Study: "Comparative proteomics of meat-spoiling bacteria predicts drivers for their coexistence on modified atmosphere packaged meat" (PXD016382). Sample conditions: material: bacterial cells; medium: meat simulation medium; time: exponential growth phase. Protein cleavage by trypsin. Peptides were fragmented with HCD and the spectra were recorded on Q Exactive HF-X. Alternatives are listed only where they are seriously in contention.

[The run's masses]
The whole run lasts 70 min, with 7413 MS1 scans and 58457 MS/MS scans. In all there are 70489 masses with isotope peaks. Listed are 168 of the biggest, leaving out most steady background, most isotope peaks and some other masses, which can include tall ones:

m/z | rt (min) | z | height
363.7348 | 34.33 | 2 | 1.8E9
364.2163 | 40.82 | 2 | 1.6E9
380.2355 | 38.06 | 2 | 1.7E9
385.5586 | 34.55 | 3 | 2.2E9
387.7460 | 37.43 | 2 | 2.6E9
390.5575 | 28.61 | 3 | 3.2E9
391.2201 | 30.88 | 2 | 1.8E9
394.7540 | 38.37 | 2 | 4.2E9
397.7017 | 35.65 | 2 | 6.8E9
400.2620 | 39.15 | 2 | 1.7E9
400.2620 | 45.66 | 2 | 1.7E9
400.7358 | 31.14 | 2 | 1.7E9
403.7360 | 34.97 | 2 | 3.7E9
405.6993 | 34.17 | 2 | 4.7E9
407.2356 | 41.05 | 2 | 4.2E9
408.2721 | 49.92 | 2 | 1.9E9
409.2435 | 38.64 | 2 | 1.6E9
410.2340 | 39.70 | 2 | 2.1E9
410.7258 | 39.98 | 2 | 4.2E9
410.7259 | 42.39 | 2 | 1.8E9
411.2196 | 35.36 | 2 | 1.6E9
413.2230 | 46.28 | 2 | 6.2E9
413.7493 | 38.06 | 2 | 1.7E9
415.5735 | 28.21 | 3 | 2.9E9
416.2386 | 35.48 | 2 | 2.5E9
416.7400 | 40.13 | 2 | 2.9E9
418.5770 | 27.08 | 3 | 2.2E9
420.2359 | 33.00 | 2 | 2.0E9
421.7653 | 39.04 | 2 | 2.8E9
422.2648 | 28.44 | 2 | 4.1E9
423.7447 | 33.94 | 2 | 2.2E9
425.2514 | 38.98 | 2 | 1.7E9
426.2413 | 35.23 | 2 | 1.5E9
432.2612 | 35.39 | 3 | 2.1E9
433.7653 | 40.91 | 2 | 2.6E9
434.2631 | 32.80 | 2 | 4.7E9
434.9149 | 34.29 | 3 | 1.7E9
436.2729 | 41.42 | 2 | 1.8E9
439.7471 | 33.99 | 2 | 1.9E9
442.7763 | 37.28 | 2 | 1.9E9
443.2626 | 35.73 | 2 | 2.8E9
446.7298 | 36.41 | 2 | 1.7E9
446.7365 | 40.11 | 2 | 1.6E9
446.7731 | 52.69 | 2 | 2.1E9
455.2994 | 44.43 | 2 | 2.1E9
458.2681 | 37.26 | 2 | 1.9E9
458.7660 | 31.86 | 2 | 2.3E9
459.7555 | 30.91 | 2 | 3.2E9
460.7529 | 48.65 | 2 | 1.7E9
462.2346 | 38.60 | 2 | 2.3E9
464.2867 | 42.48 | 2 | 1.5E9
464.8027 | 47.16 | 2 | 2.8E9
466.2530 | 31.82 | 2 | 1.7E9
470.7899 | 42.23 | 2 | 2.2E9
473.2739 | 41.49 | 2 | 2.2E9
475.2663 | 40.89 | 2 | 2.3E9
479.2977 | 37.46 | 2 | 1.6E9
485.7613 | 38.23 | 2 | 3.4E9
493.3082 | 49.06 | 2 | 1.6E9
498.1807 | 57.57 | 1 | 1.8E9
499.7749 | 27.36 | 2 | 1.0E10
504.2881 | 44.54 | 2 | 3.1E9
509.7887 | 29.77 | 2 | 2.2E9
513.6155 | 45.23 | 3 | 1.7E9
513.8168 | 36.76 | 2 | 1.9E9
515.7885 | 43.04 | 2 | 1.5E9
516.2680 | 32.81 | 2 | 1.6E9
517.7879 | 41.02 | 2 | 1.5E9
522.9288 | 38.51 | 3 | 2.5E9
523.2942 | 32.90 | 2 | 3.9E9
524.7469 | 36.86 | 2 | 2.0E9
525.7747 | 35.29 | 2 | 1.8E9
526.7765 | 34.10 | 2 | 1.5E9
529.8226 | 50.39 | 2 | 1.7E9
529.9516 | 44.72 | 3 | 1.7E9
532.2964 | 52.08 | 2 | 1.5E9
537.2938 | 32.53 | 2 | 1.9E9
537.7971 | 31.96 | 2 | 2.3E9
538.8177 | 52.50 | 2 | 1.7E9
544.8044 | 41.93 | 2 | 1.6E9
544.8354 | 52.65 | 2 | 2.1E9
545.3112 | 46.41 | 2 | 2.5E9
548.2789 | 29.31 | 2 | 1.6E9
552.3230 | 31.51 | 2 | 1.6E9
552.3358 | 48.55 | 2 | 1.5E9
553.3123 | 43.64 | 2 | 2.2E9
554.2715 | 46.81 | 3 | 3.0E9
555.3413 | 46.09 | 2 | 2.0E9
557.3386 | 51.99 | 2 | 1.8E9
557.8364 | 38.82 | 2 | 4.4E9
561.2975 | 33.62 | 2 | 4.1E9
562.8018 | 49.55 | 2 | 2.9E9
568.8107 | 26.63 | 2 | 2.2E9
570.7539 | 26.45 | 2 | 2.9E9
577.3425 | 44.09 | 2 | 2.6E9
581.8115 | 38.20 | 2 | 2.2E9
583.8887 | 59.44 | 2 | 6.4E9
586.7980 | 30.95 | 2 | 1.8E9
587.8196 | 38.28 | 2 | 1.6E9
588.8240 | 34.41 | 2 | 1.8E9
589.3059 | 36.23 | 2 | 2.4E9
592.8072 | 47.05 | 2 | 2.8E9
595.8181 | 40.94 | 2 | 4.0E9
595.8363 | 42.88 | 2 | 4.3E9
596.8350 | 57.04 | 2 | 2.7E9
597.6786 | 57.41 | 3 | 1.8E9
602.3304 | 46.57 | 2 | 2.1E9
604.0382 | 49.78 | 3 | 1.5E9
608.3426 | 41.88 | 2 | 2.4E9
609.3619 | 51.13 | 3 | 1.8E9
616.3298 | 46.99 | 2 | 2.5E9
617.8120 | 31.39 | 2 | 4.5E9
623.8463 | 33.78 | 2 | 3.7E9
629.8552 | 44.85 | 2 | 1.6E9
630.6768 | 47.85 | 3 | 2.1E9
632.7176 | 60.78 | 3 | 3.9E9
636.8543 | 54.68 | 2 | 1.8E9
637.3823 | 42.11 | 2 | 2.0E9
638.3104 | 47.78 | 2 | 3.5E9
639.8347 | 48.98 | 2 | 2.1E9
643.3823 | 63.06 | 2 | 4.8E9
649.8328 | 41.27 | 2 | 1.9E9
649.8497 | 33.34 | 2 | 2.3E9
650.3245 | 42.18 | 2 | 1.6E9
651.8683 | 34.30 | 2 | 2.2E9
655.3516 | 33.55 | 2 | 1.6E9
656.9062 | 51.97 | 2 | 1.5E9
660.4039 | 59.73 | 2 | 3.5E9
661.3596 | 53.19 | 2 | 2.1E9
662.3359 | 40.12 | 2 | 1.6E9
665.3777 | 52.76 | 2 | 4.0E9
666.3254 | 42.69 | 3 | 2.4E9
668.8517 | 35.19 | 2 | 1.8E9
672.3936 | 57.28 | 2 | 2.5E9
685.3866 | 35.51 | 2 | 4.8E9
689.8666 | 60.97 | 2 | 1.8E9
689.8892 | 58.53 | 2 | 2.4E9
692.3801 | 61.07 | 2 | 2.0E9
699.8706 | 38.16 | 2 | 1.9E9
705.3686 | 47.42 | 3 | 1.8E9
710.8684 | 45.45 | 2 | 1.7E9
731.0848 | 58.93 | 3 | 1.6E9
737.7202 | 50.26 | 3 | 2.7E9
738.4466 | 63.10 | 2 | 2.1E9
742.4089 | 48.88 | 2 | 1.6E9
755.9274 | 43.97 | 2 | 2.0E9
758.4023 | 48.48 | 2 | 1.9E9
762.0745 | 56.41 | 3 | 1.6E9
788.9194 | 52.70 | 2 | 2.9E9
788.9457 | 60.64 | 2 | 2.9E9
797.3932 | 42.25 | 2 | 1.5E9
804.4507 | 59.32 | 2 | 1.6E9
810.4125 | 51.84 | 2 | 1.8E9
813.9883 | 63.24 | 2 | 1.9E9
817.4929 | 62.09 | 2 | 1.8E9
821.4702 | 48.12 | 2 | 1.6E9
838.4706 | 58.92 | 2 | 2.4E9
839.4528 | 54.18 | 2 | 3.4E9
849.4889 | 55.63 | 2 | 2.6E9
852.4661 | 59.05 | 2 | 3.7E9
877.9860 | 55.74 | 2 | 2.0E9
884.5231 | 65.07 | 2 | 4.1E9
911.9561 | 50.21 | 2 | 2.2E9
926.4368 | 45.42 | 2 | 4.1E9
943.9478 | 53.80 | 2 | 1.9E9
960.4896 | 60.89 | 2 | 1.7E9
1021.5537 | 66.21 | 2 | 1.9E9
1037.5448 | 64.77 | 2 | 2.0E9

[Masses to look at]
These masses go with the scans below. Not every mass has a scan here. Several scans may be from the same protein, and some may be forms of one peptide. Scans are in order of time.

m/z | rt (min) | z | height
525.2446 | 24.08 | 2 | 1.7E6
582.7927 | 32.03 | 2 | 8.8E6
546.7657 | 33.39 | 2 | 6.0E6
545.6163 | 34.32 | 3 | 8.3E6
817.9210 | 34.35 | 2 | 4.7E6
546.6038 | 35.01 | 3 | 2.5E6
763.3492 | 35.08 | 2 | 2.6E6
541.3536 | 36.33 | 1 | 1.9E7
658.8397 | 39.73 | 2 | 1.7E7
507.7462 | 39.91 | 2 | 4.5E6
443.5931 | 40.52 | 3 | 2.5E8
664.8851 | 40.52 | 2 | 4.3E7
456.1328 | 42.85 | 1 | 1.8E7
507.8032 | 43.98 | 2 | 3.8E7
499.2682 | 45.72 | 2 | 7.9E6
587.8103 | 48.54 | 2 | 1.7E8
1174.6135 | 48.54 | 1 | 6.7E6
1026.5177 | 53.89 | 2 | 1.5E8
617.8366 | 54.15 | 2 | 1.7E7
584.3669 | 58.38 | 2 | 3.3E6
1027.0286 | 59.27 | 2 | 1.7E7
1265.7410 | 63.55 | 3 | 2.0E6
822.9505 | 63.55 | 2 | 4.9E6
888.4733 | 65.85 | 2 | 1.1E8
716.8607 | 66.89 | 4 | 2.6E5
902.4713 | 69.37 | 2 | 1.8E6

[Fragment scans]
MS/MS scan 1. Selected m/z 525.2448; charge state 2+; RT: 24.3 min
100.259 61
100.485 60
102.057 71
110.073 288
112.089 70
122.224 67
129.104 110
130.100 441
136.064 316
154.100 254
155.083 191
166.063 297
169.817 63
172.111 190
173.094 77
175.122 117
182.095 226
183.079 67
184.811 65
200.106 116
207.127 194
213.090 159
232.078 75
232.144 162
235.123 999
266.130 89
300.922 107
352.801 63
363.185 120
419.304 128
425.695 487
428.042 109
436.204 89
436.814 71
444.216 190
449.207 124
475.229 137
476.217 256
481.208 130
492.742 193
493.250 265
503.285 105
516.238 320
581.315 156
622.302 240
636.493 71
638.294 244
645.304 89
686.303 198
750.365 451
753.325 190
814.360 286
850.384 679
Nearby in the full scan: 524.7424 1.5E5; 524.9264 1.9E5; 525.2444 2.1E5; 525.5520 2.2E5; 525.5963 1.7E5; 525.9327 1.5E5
Peaks accounted for: 175.122 y1, 232.144 y2, 475.229 y4, 638.294 y5, 753.325 y6, 850.384 y7, 425.695 y7^2, 200.106 b2, 182.095 b2-H2O, 183.079 b2-NH3, 172.111 a2, 516.238 precursor-H2O^2, 102.057 Imm-E, 112.089 Imm-R-NH3
First choice: QAPDYNEGR
Reliability: almost certain
Not ruled out: none
Protein: Uncharacterized protein (CNY62_10190, A0A1D2LFL9)

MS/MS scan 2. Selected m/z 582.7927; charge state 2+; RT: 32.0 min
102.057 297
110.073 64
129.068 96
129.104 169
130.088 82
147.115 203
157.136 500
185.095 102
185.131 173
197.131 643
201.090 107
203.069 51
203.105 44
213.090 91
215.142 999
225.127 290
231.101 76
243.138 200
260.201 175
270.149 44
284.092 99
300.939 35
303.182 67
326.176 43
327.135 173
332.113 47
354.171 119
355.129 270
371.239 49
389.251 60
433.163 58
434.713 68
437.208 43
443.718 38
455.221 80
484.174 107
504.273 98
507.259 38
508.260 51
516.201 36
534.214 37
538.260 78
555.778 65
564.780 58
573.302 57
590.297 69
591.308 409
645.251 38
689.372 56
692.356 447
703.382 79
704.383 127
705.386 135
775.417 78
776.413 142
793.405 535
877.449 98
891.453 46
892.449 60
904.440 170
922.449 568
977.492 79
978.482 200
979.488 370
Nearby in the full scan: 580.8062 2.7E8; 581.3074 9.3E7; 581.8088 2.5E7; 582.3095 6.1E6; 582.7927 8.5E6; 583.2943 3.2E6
Peaks accounted for: 147.115 y1, 260.201 y2, 504.273 y4, 591.308 y5, 692.356 y6, 793.405 y7, 922.449 y8, 243.138 b2, 129.104 y1-H2O, 130.088 y1-NH3, 573.302 y5-H2O, 904.440 y8-H2O, 225.127 b2-H2O, 354.171 b3-H2O, 455.221 b4-H2O, 102.057 a1, 215.142 a2, 185.095 internal TT-H2O, 203.069 internal SD, 203.105 internal TT, 213.090 internal ET-H2O, 231.101 internal ET, 332.113 internal SDE, 433.163 internal TSDE
First choice: EIETTSDEIK
Reliability: almost certain
Not ruled out: none
Protein: Uncharacterized protein (CNY62_10190, A0A1D2LFL9)

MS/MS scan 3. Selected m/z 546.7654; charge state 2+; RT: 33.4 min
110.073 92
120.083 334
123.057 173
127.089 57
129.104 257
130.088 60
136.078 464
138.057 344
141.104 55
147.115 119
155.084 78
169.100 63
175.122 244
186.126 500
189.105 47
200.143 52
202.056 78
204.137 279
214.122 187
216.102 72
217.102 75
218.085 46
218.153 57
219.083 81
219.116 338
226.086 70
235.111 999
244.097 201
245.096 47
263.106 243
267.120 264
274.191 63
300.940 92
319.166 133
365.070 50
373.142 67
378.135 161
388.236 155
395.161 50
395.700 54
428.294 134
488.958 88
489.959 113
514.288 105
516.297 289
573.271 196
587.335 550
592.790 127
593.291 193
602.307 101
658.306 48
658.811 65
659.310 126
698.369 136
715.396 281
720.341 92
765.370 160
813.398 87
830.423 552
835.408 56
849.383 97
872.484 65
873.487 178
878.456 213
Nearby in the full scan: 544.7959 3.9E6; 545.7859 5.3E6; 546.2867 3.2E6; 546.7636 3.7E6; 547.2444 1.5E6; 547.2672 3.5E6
Peaks accounted for: 175.122 y1, 274.191 y2, 388.236 y3, 516.297 y4, 587.335 y5, 715.396 y6, 830.423 y7, 263.106 b2, 378.135 b3, 698.369 y6-NH3, 813.398 y7-NH3, 245.096 b2-H2O, 235.111 a2, 120.083 Imm-F
First choice: N(deam)FDQAQNVR
Reliability: almost certain
Not ruled out: none
Protein: Transcription termination/antitermination protein NusA (nusA, A0A1D2LU93)

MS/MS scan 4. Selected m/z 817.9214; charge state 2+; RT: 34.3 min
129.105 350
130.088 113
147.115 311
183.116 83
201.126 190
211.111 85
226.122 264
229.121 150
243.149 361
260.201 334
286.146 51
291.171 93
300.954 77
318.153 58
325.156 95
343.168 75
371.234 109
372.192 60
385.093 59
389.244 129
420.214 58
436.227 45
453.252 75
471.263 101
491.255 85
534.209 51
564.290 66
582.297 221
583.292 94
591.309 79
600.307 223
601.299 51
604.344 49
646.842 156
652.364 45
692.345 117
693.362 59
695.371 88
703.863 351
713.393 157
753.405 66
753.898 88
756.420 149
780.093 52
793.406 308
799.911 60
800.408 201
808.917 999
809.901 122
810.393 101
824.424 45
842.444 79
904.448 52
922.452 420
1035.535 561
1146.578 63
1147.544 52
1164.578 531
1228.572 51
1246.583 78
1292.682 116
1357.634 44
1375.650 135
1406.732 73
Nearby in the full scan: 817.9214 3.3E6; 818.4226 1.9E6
Against scan 2, the neutral mass is about 470.26 Da heavier. Shared peaks include that scan's y1, y2, y5, y7 and y8. Moved by the same mass: scan 2's b2 to 713.393 (b6 here).
Peaks accounted for: 147.115 y1, 260.201 y2, 389.244 y3, 591.309 y5, 793.406 y7, 922.452 y8, 1035.535 y9, 1164.578 y10, 1292.682 y11, 646.842 y11^2, 1406.732 y12, 703.863 y12^2, 753.405 y13^2, 229.121 b2, 343.168 b3, 471.263 b4, 600.307 b5, 713.393 b6, 842.444 b7, 1375.650 b12, 129.105 y1-H2O, 130.088 y1-NH3, 371.234 y3-H2O, 1146.578 y10-H2O, 1147.544 y10-NH3, 211.111 b2-H2O, 325.156 b3-H2O, 453.252 b4-H2O, 582.297 b5-H2O, 824.424 b7-H2O, 1357.634 b12-H2O, 201.126 a2, 808.917 precursor-H2O^2, 243.149 internal NK, 372.192 internal NKE
First choice: EVNKEIETTSDEIK
Reliability: almost certain
Not ruled out: none
Protein: Uncharacterized protein (CNY62_10190, A0A1D2LFL9)

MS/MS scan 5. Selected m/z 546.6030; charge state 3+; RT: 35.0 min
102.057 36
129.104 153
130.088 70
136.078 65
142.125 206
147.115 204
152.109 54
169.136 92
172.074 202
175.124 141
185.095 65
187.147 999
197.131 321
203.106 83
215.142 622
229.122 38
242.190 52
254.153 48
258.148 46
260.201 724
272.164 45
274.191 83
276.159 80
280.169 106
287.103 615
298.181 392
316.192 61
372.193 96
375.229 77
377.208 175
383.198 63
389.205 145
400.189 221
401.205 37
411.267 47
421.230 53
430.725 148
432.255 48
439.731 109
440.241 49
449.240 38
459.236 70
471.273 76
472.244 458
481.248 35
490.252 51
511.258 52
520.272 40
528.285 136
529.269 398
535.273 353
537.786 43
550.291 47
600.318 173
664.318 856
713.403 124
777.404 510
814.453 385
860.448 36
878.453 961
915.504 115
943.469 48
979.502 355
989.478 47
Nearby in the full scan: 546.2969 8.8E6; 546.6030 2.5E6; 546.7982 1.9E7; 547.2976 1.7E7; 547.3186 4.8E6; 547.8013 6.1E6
Peaks accounted for: 147.115 y1, 449.240 y4, 550.291 y5, 130.088 y1-NH3, 258.148 y2-NH3, 102.057 Imm-E
First choice: KMLNLDEDETSSQK
Reliability: about even
Not ruled out: none
Protein: Uncharacterized protein (CNY62_10190, A0A1D2LFL9), if the peptide is right

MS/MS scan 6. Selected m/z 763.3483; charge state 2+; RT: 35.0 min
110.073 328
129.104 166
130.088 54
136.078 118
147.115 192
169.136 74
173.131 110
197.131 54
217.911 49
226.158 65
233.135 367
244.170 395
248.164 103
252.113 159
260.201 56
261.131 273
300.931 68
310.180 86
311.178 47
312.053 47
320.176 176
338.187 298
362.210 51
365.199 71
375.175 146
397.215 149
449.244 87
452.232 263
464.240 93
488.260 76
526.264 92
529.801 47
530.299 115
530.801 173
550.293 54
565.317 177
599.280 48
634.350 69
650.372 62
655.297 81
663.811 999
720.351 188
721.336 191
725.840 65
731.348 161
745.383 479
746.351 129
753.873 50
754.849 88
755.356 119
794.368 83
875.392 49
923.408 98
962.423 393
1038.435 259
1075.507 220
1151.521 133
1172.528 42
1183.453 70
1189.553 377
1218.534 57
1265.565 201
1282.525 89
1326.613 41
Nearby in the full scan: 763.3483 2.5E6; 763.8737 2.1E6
Peaks accounted for: 147.115 y1, 362.210 y3, 449.244 y4, 550.293 y5, 794.368 y7, 923.408 y8, 1038.435 y9, 1151.521 y10, 1265.565 y11, 261.131 b2, 375.175 b3, 488.260 b4, 129.104 y1-H2O, 130.088 y1-NH3, 197.131 b2-CH4SO, 311.178 b3-CH4SO, 233.135 a2, 731.348 precursor-CH4SO^2
First choice: M(ox)LNLDEDETSSQK
Reliability: almost certain
Not ruled out: none
Protein: Uncharacterized protein (CNY62_10190, A0A1D2LFL9)
Likely also present: SIHNISEGYESYK, 2+, precursor 763.87. Ions: 310.180 y2, 338.187 b3, 397.215 y3, 452.232 b4, 565.317 b5, 746.351 y6, 875.392 y7, 962.423 y8, 1075.507 y9, 1189.553 y10, 1326.613 y11

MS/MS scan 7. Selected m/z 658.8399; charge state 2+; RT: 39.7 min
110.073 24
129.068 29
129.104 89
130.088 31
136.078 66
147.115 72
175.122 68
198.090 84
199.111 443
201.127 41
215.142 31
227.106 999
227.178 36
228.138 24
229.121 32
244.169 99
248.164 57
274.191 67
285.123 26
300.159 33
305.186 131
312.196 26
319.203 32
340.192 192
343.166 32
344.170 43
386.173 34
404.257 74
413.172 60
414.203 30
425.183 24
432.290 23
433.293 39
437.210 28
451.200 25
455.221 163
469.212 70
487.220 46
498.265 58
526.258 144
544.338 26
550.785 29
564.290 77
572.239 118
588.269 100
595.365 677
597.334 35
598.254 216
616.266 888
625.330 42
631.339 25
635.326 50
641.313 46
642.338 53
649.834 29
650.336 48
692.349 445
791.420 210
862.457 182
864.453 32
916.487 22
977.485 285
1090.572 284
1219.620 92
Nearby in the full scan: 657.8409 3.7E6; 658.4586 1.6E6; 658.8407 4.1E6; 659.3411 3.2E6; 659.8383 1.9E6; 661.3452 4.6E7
Peaks accounted for: 147.115 y1, 248.164 y2, 305.186 y3, 404.257 y4, 564.290 y5, 635.326 y6, 692.349 y7, 791.420 y8, 862.457 y9, 977.485 y10, 1090.572 y11, 1219.620 y12, 227.106 b2, 340.192 b3, 455.221 b4, 526.258 b5, 625.330 b6, 129.104 y1-H2O, 130.088 y1-NH3, 437.210 b4-H2O, 199.111 a2, 312.196 a3, 498.265 a5, 597.334 a6, 649.834 precursor-H2O^2, 129.068 internal GA, 201.127 internal ID-CO, 228.138 internal AVG, 229.121 internal ID, 300.159 internal IDA, 343.166 internal DAVG
First choice: PEIDAVGAC(cam)VGTK
Reliability: almost certain
Not ruled out: none
Protein: Transcription termination/antitermination protein NusA (nusA, A0A1D2LU93)

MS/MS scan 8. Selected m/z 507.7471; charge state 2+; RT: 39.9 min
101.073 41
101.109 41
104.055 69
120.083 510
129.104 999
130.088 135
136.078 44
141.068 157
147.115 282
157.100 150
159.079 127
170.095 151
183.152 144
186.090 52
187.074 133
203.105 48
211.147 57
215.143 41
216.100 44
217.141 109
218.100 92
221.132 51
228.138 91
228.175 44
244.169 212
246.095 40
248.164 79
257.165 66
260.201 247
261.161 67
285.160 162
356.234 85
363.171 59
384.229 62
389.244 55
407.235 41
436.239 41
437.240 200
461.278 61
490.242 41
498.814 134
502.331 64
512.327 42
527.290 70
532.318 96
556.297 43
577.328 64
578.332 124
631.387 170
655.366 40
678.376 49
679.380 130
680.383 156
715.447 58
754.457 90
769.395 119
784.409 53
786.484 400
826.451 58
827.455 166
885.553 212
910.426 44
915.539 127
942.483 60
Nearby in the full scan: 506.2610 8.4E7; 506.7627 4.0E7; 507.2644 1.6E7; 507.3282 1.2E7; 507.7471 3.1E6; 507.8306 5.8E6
Peaks accounted for: 147.115 y1, 244.169 y2, 407.235 y3, 769.395 y6, 246.095 b2, 129.104 y1-H2O, 130.088 y1-NH3, 218.100 a2, 363.171 internal SQF, 101.073 Imm-Q, 101.109 Imm-K, 104.055 Imm-M, 120.083 Imm-F, 136.078 Imm-Y
First choice: NMSQFYPK
Reliability: highly likely
Not ruled out: none
Protein: Uncharacterized protein (CNY62_10190, A0A1D2LFL9)

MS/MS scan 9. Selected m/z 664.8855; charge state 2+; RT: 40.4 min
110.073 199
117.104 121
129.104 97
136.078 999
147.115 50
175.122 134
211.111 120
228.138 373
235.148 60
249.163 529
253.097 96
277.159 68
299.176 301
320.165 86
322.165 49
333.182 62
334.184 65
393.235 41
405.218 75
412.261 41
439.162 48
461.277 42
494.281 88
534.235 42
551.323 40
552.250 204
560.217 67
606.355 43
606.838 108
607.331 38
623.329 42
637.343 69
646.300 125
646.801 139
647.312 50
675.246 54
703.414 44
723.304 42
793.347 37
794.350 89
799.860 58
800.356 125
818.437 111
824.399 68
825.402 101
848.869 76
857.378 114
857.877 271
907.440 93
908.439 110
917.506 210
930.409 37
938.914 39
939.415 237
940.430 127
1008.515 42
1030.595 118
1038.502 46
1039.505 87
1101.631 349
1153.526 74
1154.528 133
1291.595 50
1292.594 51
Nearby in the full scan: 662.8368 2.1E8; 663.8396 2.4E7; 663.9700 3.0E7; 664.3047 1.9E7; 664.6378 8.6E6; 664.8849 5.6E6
Peaks accounted for: 147.115 y1, 333.182 y3, 461.277 y4, 703.414 y6, 818.437 y7, 917.506 y8, 1030.595 y9, 1101.631 y10, 551.323 y10^2, 228.138 b2, 299.176 b3, 412.261 b4, 129.104 y1-H2O, 606.838 y11-NH3^2, 211.111 b2-NH3
First choice: VQAIVDELKGEK
Reliability: almost certain
Not ruled out: none
Protein: Transcription termination/antitermination protein NusA (nusA, A0A1D2LU93)

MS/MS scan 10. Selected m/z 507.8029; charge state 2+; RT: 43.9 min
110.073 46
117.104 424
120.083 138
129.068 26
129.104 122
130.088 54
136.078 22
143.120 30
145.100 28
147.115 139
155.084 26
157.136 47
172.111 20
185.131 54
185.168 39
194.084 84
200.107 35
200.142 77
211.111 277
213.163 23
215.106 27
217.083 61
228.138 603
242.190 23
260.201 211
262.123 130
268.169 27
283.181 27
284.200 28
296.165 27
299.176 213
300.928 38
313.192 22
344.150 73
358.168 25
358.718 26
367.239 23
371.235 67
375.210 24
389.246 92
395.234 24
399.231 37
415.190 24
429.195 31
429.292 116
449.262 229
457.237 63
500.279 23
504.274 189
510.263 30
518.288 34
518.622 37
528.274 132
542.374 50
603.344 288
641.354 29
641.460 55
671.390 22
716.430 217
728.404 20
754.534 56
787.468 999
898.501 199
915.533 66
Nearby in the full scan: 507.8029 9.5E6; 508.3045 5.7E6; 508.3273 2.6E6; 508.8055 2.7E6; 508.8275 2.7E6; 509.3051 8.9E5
Compared with scan 9, this peptide measures about 314.17 Da lighter. Recurring here: that scan's b2, b3 and y1. Shifted by that mass: that scan's y6 to 389.246 (y3 here), y7 to 504.274 (y4 here), y8 to 603.344 (y5 here), y9 to 716.430 (y6 here), y10 to 787.468 (y7 here).
Peaks accounted for: 147.115 y1, 260.201 y2, 389.246 y3, 504.274 y4, 603.344 y5, 716.430 y6, 358.718 y6^2, 787.468 y7, 915.533 y8, 228.138 b2, 299.176 b3, 129.104 y1-H2O, 130.088 y1-NH3, 242.190 y2-H2O, 371.235 y3-H2O, 898.501 y8-NH3, 449.262 y8-H2O^2, 211.111 b2-NH3, 395.234 b4-NH3, 200.142 a2, 157.136 internal AI-CO, 172.111 internal QA-CO, 185.131 internal AI, 185.168 internal IV-CO, 200.107 internal QA, 213.163 internal IV, 215.106 internal VD, 284.200 internal AIV, 313.192 internal QAI, 344.150 internal VDE, 358.168 internal DEL, 399.231 internal AIVD, 457.237 internal IVDE
First choice: VQAIVDELK
Reliability: almost certain
Not ruled out: none
Protein: Transcription termination/antitermination protein NusA (nusA, A0A1D2LU93)

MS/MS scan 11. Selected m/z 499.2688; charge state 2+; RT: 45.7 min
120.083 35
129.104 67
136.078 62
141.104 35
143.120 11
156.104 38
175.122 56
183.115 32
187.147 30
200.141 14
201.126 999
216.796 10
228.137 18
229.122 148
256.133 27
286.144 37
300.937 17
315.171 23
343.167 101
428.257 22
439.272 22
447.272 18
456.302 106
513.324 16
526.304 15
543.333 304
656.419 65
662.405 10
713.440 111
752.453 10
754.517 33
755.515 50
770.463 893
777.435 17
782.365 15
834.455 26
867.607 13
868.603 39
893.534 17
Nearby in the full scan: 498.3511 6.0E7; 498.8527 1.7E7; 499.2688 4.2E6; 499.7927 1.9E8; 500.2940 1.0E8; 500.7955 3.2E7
Peaks accounted for: 175.122 y1, 662.405 y5, 777.435 y6, 834.455 y7, 120.083 Imm-F, 136.078 Imm-Y
First choice: YGDFQVLR
Reliability: highly likely
Not ruled out: none
Protein: N-acetylmuramoyl-L-alanine amidase (CNY62_01995, A0A291KEC5)

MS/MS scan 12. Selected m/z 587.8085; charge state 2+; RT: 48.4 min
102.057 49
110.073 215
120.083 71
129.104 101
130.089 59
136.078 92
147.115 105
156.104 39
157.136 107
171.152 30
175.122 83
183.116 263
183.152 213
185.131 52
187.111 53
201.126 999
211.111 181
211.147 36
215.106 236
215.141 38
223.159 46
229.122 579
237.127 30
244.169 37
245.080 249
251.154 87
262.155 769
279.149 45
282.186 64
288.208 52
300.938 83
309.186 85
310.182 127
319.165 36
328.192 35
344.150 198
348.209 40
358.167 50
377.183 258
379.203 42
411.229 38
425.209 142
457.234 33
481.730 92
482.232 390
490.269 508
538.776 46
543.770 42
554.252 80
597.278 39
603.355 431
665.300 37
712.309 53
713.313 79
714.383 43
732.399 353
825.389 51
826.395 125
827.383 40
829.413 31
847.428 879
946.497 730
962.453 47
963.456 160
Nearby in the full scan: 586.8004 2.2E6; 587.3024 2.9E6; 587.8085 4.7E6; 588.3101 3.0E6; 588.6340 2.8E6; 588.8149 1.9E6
Peaks accounted for: 175.122 y1, 262.155 y2, 377.183 y3, 490.269 y4, 603.355 y5, 732.399 y6, 847.428 y7, 946.497 y8, 229.122 b2, 328.192 b3, 714.383 y6-H2O, 829.413 y7-H2O, 211.111 b2-H2O, 310.182 b3-H2O, 425.209 b4-H2O, 554.252 b5-H2O, 102.057 a1, 201.126 a2, 187.111 internal VD-CO, 215.106 internal VD, 245.080 internal DE, 344.150 internal VDE, 358.167 internal DEI, 457.234 internal VDEI
First choice: EVVDEILDSR
Reliability: almost certain
Not ruled out: none
Protein: Transcription termination/antitermination protein NusA (nusA, A0A1D2LU93)

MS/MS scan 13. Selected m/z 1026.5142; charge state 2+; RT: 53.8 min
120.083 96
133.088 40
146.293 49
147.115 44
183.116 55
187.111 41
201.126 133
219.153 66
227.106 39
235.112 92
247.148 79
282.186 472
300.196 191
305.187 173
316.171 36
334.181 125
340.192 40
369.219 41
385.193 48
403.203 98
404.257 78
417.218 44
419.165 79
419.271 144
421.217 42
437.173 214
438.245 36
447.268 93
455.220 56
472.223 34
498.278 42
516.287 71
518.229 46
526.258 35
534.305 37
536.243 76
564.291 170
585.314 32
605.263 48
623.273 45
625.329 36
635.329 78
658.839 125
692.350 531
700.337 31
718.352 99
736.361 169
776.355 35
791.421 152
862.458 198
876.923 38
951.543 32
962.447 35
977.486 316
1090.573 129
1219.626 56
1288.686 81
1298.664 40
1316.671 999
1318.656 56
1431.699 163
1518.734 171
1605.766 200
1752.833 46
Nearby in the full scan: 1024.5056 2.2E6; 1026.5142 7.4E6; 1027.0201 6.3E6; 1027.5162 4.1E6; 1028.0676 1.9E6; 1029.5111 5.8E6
Against scan 7, the neutral mass is about 735.35 Da heavier. Recurring here: scan 7's y5, y6, y7, y8, y9, y10, y11 and y12.
Peaks accounted for: 147.115 y1, 305.187 y3, 404.257 y4, 564.291 y5, 635.329 y6, 692.350 y7, 791.421 y8, 862.458 y9, 977.486 y10, 1090.573 y11, 1219.626 y12, 1316.671 y13, 658.839 y13^2, 1431.699 y14, 1518.734 y15, 1605.766 y16, 1752.833 y17, 876.923 y17^2, 201.126 b2, 300.196 b3, 447.268 b4, 534.305 b5, 736.361 b7, 1298.664 y13-H2O, 183.116 b2-H2O, 282.186 b3-H2O, 516.287 b5-H2O, 718.352 b7-H2O, 419.271 a4, 187.111 internal SV, 219.153 internal VF-CO, 227.106 internal PE, 235.112 internal FS, 247.148 internal VF, 316.171 internal SVF-H2O, 334.181 internal SVF, 340.192 internal PEI, 421.217 internal SVFS, 437.173 internal FSSD, 455.220 internal DPEI, 526.258 internal PEIDA, 625.329 internal PEIDAV, 120.083 Imm-F
First choice: ISVFSSDPEIDAVGAC(cam)VGTK
Reliability: almost certain
Not ruled out: none
Protein: Transcription termination/antitermination protein NusA (nusA, A0A1D2LU93)

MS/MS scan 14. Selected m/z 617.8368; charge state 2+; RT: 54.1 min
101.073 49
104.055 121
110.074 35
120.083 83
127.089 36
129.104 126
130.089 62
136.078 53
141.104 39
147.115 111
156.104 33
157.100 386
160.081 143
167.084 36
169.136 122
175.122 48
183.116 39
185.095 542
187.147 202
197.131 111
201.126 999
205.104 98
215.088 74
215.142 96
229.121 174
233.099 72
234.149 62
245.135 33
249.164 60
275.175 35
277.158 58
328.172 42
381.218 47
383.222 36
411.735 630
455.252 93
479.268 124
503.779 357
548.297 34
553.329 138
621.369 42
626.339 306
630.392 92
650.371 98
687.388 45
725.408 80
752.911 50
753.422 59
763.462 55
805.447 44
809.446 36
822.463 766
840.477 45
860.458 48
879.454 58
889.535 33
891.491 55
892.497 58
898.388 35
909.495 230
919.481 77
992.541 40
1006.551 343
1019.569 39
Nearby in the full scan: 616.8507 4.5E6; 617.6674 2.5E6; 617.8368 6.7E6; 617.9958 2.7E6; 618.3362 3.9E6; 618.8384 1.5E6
Peaks accounted for: 147.115 y1, 275.175 y2, 479.268 y4, 626.339 y5, 725.408 y6, 822.463 y7, 411.735 y7^2, 909.495 y8, 455.252 y8^2, 1006.551 y9, 503.779 y9^2, 229.121 b2, 129.104 y1-H2O, 130.089 y1-NH3, 891.491 y8-H2O, 201.126 a2, 157.100 internal PS-CO, 167.084 internal PS-H2O, 169.136 internal PV-CO, 185.095 internal PS, 197.131 internal PV, 381.218 internal PSPV, 548.297 internal PVFGF, 101.073 Imm-Q, 120.083 Imm-F, 892.497 y8-H2O 13C
First choice: DIPSPVFGFQK
Reliability: almost certain
Not ruled out: none
Protein: Uncharacterized protein (CNY62_10190, A0A1D2LFL9)

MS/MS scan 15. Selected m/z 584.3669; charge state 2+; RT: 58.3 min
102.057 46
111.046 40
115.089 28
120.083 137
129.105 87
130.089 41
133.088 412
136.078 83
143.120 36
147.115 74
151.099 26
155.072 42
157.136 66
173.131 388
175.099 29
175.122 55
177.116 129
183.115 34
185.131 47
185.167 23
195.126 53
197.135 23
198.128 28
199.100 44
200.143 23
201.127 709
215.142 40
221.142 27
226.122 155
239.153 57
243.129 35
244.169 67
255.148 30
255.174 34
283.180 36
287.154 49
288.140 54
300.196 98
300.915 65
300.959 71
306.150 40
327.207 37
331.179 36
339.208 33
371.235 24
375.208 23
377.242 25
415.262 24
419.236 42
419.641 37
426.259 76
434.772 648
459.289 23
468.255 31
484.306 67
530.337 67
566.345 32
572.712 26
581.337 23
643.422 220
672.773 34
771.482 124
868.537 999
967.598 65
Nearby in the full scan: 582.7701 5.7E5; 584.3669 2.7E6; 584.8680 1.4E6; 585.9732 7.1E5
Peaks accounted for: 175.122 y1, 530.337 y4, 643.422 y5, 771.482 y6, 868.537 y7, 434.772 y7^2, 967.598 y8, 484.306 y8^2, 201.127 b2, 300.196 b3, 377.242 y6-H2O^2, 426.259 y7-NH3^2, 183.115 b2-H2O, 173.131 a2, 198.128 internal PQ-CO, 226.122 internal PQ, 339.208 internal PQL, 468.255 internal PQLE, 581.337 internal PQLEL, 102.057 Imm-E
First choice: SLVPQLELLR
Reliability: almost certain
Not ruled out: none
Protein: Homoserine kinase (thrB, A0A2X0QYG8)

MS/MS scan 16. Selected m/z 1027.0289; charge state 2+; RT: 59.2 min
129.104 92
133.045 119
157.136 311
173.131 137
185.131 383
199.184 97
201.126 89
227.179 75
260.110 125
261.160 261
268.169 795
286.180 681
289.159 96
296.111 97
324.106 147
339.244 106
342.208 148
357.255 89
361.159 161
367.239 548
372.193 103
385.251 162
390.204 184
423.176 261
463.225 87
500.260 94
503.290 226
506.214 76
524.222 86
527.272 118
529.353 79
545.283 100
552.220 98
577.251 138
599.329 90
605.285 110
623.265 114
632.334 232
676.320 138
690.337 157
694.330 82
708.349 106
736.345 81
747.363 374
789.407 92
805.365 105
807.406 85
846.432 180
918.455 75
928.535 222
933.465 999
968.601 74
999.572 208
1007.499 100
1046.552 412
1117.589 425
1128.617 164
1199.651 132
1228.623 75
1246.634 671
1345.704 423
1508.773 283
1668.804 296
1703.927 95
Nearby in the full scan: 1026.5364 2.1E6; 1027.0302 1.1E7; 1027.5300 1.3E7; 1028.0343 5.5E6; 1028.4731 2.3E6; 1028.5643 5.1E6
Peaks accounted for: 261.160 y2, 390.204 y3, 503.290 y4, 632.334 y5, 747.363 y6, 846.432 y7, 933.465 y8, 1046.552 y9, 1117.589 y10, 1246.634 y11, 1345.704 y12, 1508.773 y13, 1668.804 y14, 185.131 b2, 286.180 b3, 385.251 b4, 545.283 b5, 708.349 b6, 1007.499 b9, 129.104 y1-H2O, 372.193 y3-H2O, 1228.623 y11-H2O, 268.169 b3-H2O, 367.239 b4-H2O, 527.272 b5-H2O, 690.337 b6-H2O, 789.407 b7-H2O, 918.455 b8-H2O, 157.136 a2, 357.255 a4, 173.131 internal TV-CO, 201.126 internal TV, 260.110 internal VC(cam), 296.111 internal C(cam)Y-CO, 324.106 internal C(cam)Y, 361.159 internal TVC(cam), 423.176 internal VC(cam)Y, 463.225 internal YVEA, 524.222 internal TVC(cam)Y, 552.220 internal C(cam)YVE, 133.045 Imm-C(cam)
First choice: AITVC(cam)YVEAISVDELENK
Reliability: almost certain
Not ruled out: none
Protein: Uncharacterized protein (BTBSAS_20258, A0A2X0QQY7)

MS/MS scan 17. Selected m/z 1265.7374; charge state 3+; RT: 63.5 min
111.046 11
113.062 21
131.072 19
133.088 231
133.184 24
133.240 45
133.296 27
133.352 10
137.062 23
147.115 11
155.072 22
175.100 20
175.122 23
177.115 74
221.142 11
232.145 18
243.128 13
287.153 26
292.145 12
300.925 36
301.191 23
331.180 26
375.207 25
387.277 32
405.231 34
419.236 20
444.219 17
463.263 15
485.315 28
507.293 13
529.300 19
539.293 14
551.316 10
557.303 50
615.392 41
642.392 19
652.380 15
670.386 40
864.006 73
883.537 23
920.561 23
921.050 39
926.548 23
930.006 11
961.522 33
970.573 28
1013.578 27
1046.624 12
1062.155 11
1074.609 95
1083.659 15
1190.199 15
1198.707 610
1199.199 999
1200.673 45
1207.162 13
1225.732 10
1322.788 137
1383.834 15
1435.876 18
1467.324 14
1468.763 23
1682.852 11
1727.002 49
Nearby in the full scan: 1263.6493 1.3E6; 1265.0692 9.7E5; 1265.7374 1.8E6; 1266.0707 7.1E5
Peaks accounted for: nothing assigned
First choice: unassigned

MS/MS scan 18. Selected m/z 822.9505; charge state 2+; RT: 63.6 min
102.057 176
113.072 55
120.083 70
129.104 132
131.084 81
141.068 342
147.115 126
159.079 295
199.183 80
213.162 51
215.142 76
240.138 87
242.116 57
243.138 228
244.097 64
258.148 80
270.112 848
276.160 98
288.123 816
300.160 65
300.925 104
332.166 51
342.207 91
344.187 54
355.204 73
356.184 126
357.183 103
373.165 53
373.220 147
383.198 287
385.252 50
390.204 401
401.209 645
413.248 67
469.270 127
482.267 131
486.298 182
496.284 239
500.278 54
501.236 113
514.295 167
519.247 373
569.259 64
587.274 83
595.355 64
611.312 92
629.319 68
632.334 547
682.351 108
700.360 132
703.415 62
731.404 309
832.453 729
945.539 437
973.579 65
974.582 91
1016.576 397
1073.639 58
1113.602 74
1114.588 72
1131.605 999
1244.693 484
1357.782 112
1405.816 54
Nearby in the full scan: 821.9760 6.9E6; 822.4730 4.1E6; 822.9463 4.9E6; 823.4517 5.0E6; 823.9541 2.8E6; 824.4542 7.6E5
Peaks accounted for: 147.115 y1, 276.160 y2, 390.204 y3, 519.247 y4, 632.334 y5, 731.404 y6, 832.453 y7, 945.539 y8, 1016.576 y9, 1131.605 y10, 1244.693 y11, 1357.782 y12, 159.079 b2, 288.123 b3, 401.209 b4, 514.295 b5, 629.319 b6, 700.360 b7, 129.104 y1-H2O, 258.148 y2-H2O, 501.236 y4-H2O, 500.278 y9-NH3^2, 1113.602 y10-H2O, 1114.588 y10-NH3, 141.068 b2-H2O, 270.112 b3-H2O, 383.198 b4-H2O, 496.284 b5-H2O, 611.312 b6-H2O, 682.351 b7-H2O, 131.084 a2, 486.298 a5, 213.162 internal VL, 215.142 internal LT, 243.138 internal EL, 244.097 internal EN, 300.160 internal LDA, 342.207 internal LLD, 344.187 internal TEL, 357.183 internal LEN, 385.252 internal ALTV, 413.248 internal LLDA, 102.057 Imm-E
First choice: GTELLDALTVLENEK
Reliability: almost certain
Not ruled out: none
Protein: Transcription termination/antitermination protein NusA (nusA, A0A1D2LU93)

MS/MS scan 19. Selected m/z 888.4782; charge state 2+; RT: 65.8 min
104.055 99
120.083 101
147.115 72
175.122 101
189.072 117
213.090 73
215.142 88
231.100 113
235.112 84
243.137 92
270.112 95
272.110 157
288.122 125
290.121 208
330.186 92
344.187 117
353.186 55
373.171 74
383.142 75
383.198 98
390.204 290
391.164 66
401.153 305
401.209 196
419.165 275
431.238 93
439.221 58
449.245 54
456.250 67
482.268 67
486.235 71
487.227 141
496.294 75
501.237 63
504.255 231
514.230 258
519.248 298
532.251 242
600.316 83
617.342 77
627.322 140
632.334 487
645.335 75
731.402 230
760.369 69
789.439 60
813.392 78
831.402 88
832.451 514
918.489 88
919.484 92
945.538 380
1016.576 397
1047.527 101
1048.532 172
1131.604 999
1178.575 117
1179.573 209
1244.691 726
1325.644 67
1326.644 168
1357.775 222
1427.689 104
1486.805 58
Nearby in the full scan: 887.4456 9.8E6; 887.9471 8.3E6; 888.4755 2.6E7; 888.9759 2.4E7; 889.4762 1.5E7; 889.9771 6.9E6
Against scan 18, the neutral mass is about 131.06 Da heavier. The peaks in common include that scan's y5, y6, y7, y8, y9, y10, y11 and y12. Moved by the same mass: that scan's b4 to 532.251 (b5 here), b6 to 760.369 (b7 here), b7 to 831.402 (b8 here).
Peaks accounted for: 147.115 y1, 390.204 y3, 519.248 y4, 632.334 y5, 731.402 y6, 832.451 y7, 945.538 y8, 1016.576 y9, 1131.604 y10, 1244.691 y11, 1357.775 y12, 189.072 b2, 290.121 b3, 419.165 b4, 532.251 b5, 645.335 b6, 760.369 b7, 831.402 b8, 501.237 y4-H2O, 272.110 b3-H2O, 401.153 b4-H2O, 627.322 b6-H2O, 813.392 b8-H2O, 504.255 a5, 617.342 a6, 213.090 internal TE-H2O, 215.142 internal LT, 231.100 internal TE, 243.137 internal EL, 270.112 internal GTE-H2O, 288.122 internal GTE, 344.187 internal TEL, 401.209 internal GTEL, 456.250 internal VLEN, 104.055 Imm-M
First choice: MGTELLDALTVLENEK
Reliability: highly likely
Not ruled out: none
Protein: Transcription termination/antitermination protein NusA (nusA, A0A1D2LU93)

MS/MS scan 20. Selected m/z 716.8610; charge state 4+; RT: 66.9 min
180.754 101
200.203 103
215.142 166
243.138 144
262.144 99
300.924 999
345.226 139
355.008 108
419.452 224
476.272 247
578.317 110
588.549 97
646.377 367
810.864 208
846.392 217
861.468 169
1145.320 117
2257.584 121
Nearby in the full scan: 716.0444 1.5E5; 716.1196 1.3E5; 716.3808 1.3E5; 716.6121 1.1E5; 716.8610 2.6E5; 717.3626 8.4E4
Peaks accounted for: nothing assigned
First choice: not identified

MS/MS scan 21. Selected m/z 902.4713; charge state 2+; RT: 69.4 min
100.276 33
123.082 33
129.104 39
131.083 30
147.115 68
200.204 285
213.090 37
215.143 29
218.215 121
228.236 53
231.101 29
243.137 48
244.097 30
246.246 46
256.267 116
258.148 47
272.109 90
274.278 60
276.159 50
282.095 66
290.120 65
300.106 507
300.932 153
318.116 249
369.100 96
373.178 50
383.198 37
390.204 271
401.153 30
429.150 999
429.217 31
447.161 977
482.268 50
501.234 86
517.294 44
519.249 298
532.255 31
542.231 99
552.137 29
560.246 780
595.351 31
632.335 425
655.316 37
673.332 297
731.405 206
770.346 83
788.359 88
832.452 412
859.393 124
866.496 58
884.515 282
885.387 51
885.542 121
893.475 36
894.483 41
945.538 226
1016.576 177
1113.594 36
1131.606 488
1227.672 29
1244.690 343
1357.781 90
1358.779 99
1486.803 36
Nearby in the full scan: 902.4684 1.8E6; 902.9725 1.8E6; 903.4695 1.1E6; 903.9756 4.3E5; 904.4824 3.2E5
Relative to scan 19, the neutral mass is about 27.99 Da heavier. Recurring here: that scan's y5, y6, y7, y8, y9, y10, y11 and y12. Moved by the same mass: that scan's b3 to 318.116, b4 to 447.161, b5 to 560.246, b6 to 673.332, b7 to 788.359.
Peaks accounted for: 147.115 y1, 276.159 y2, 390.204 y3, 519.249 y4, 632.335 y5, 731.405 y6, 832.452 y7, 945.538 y8, 1016.576 y9, 1131.606 y10, 1244.690 y11, 1357.781 y12, 318.116 b3, 447.161 b4, 560.246 b5, 673.332 b6, 788.359 b7, 859.393 b8, 129.104 y1-H2O, 258.148 y2-H2O, 373.178 y3-NH3, 501.234 y4-H2O, 1113.594 y10-H2O, 1227.672 y11-NH3, 300.106 b3-H2O, 429.150 b4-H2O, 542.231 b5-H2O, 655.316 b6-H2O, 770.346 b7-H2O, 290.120 a3, 532.255 a5, 213.090 internal TE-H2O, 215.143 internal LT, 231.101 internal TE, 243.137 internal EL, 244.097 internal EN, 1358.779 y12 13C
First choice: (fo)-MGTELLDALTVLENEK
Reliability: more likely than not
Not ruled out: MGT(fo)ELLDALTVLENEK - less likely
Protein: Transcription termination/antitermination protein NusA (nusA, A0A1D2LU93)

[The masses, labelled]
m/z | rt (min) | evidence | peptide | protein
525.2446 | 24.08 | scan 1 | QAPDYNEGR | Uncharacterized protein (A0A1D2LFL9)
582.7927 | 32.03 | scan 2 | EIETTSDEIK | Uncharacterized protein (A0A1D2LFL9)
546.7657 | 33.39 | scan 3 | N(deam)FDQAQNVR | nusA
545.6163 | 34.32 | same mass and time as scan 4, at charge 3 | EVNKEIETTSDEIK | Uncharacterized protein (A0A1D2LFL9)
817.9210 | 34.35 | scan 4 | EVNKEIETTSDEIK | Uncharacterized protein (A0A1D2LFL9)
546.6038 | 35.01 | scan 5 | KMLNLDEDETSSQK (uncertain) | Uncharacterized protein (A0A1D2LFL9), if the peptide is right
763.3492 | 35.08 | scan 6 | M(ox)LNLDEDETSSQK | Uncharacterized protein (A0A1D2LFL9)
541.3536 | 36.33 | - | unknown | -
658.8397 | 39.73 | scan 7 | PEIDAVGAC(cam)VGTK | nusA
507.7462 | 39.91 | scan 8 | NMSQFYPK | Uncharacterized protein (A0A1D2LFL9)
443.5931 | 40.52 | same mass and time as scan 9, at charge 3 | VQAIVDELKGEK | nusA
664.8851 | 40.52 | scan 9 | VQAIVDELKGEK | nusA
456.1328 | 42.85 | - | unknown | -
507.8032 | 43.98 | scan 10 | VQAIVDELK | nusA
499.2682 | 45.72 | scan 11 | YGDFQVLR | N-acetylmuramoyl-L-alanine amidase (A0A291KEC5)
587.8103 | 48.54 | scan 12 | EVVDEILDSR | nusA
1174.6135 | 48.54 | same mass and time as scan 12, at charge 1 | EVVDEILDSR | nusA
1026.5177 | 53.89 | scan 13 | ISVFSSDPEIDAVGAC(cam)VGTK | nusA
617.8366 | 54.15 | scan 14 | DIPSPVFGFQK | Uncharacterized protein (A0A1D2LFL9)
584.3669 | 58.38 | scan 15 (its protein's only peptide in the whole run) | SLVPQLELLR | thrB (rests on one peptide)
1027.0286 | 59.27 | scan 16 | AITVC(cam)YVEAISVDELENK | Uncharacterized protein (A0A2X0QQY7)
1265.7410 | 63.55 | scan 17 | unknown | -
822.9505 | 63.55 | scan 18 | GTELLDALTVLENEK | nusA
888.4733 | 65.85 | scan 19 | MGTELLDALTVLENEK | nusA
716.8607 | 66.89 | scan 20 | unknown | -
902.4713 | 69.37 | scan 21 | (fo)-MGTELLDALTVLENEK (site uncertain) | nusA

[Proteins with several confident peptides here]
- Scans 1, 2, 4, 6, 8 and 14: 6 peptides of Uncharacterized protein (CNY62_10190, A0A1D2LFL9). These scans cover residues 8-20, 44-52, 88-101, 115-125 and 127-134 of its 356 residues. Scan 5 may belong here too.
- Scans 3, 7, 9, 10, 12, 13, 18, 19 and 21: 8 peptides of Transcription termination/antitermination protein NusA (nusA, A0A1D2LU93). These scans cover residues 1-16, 38-46, 63-72, 235-254 and 258-269 of its 397 residues.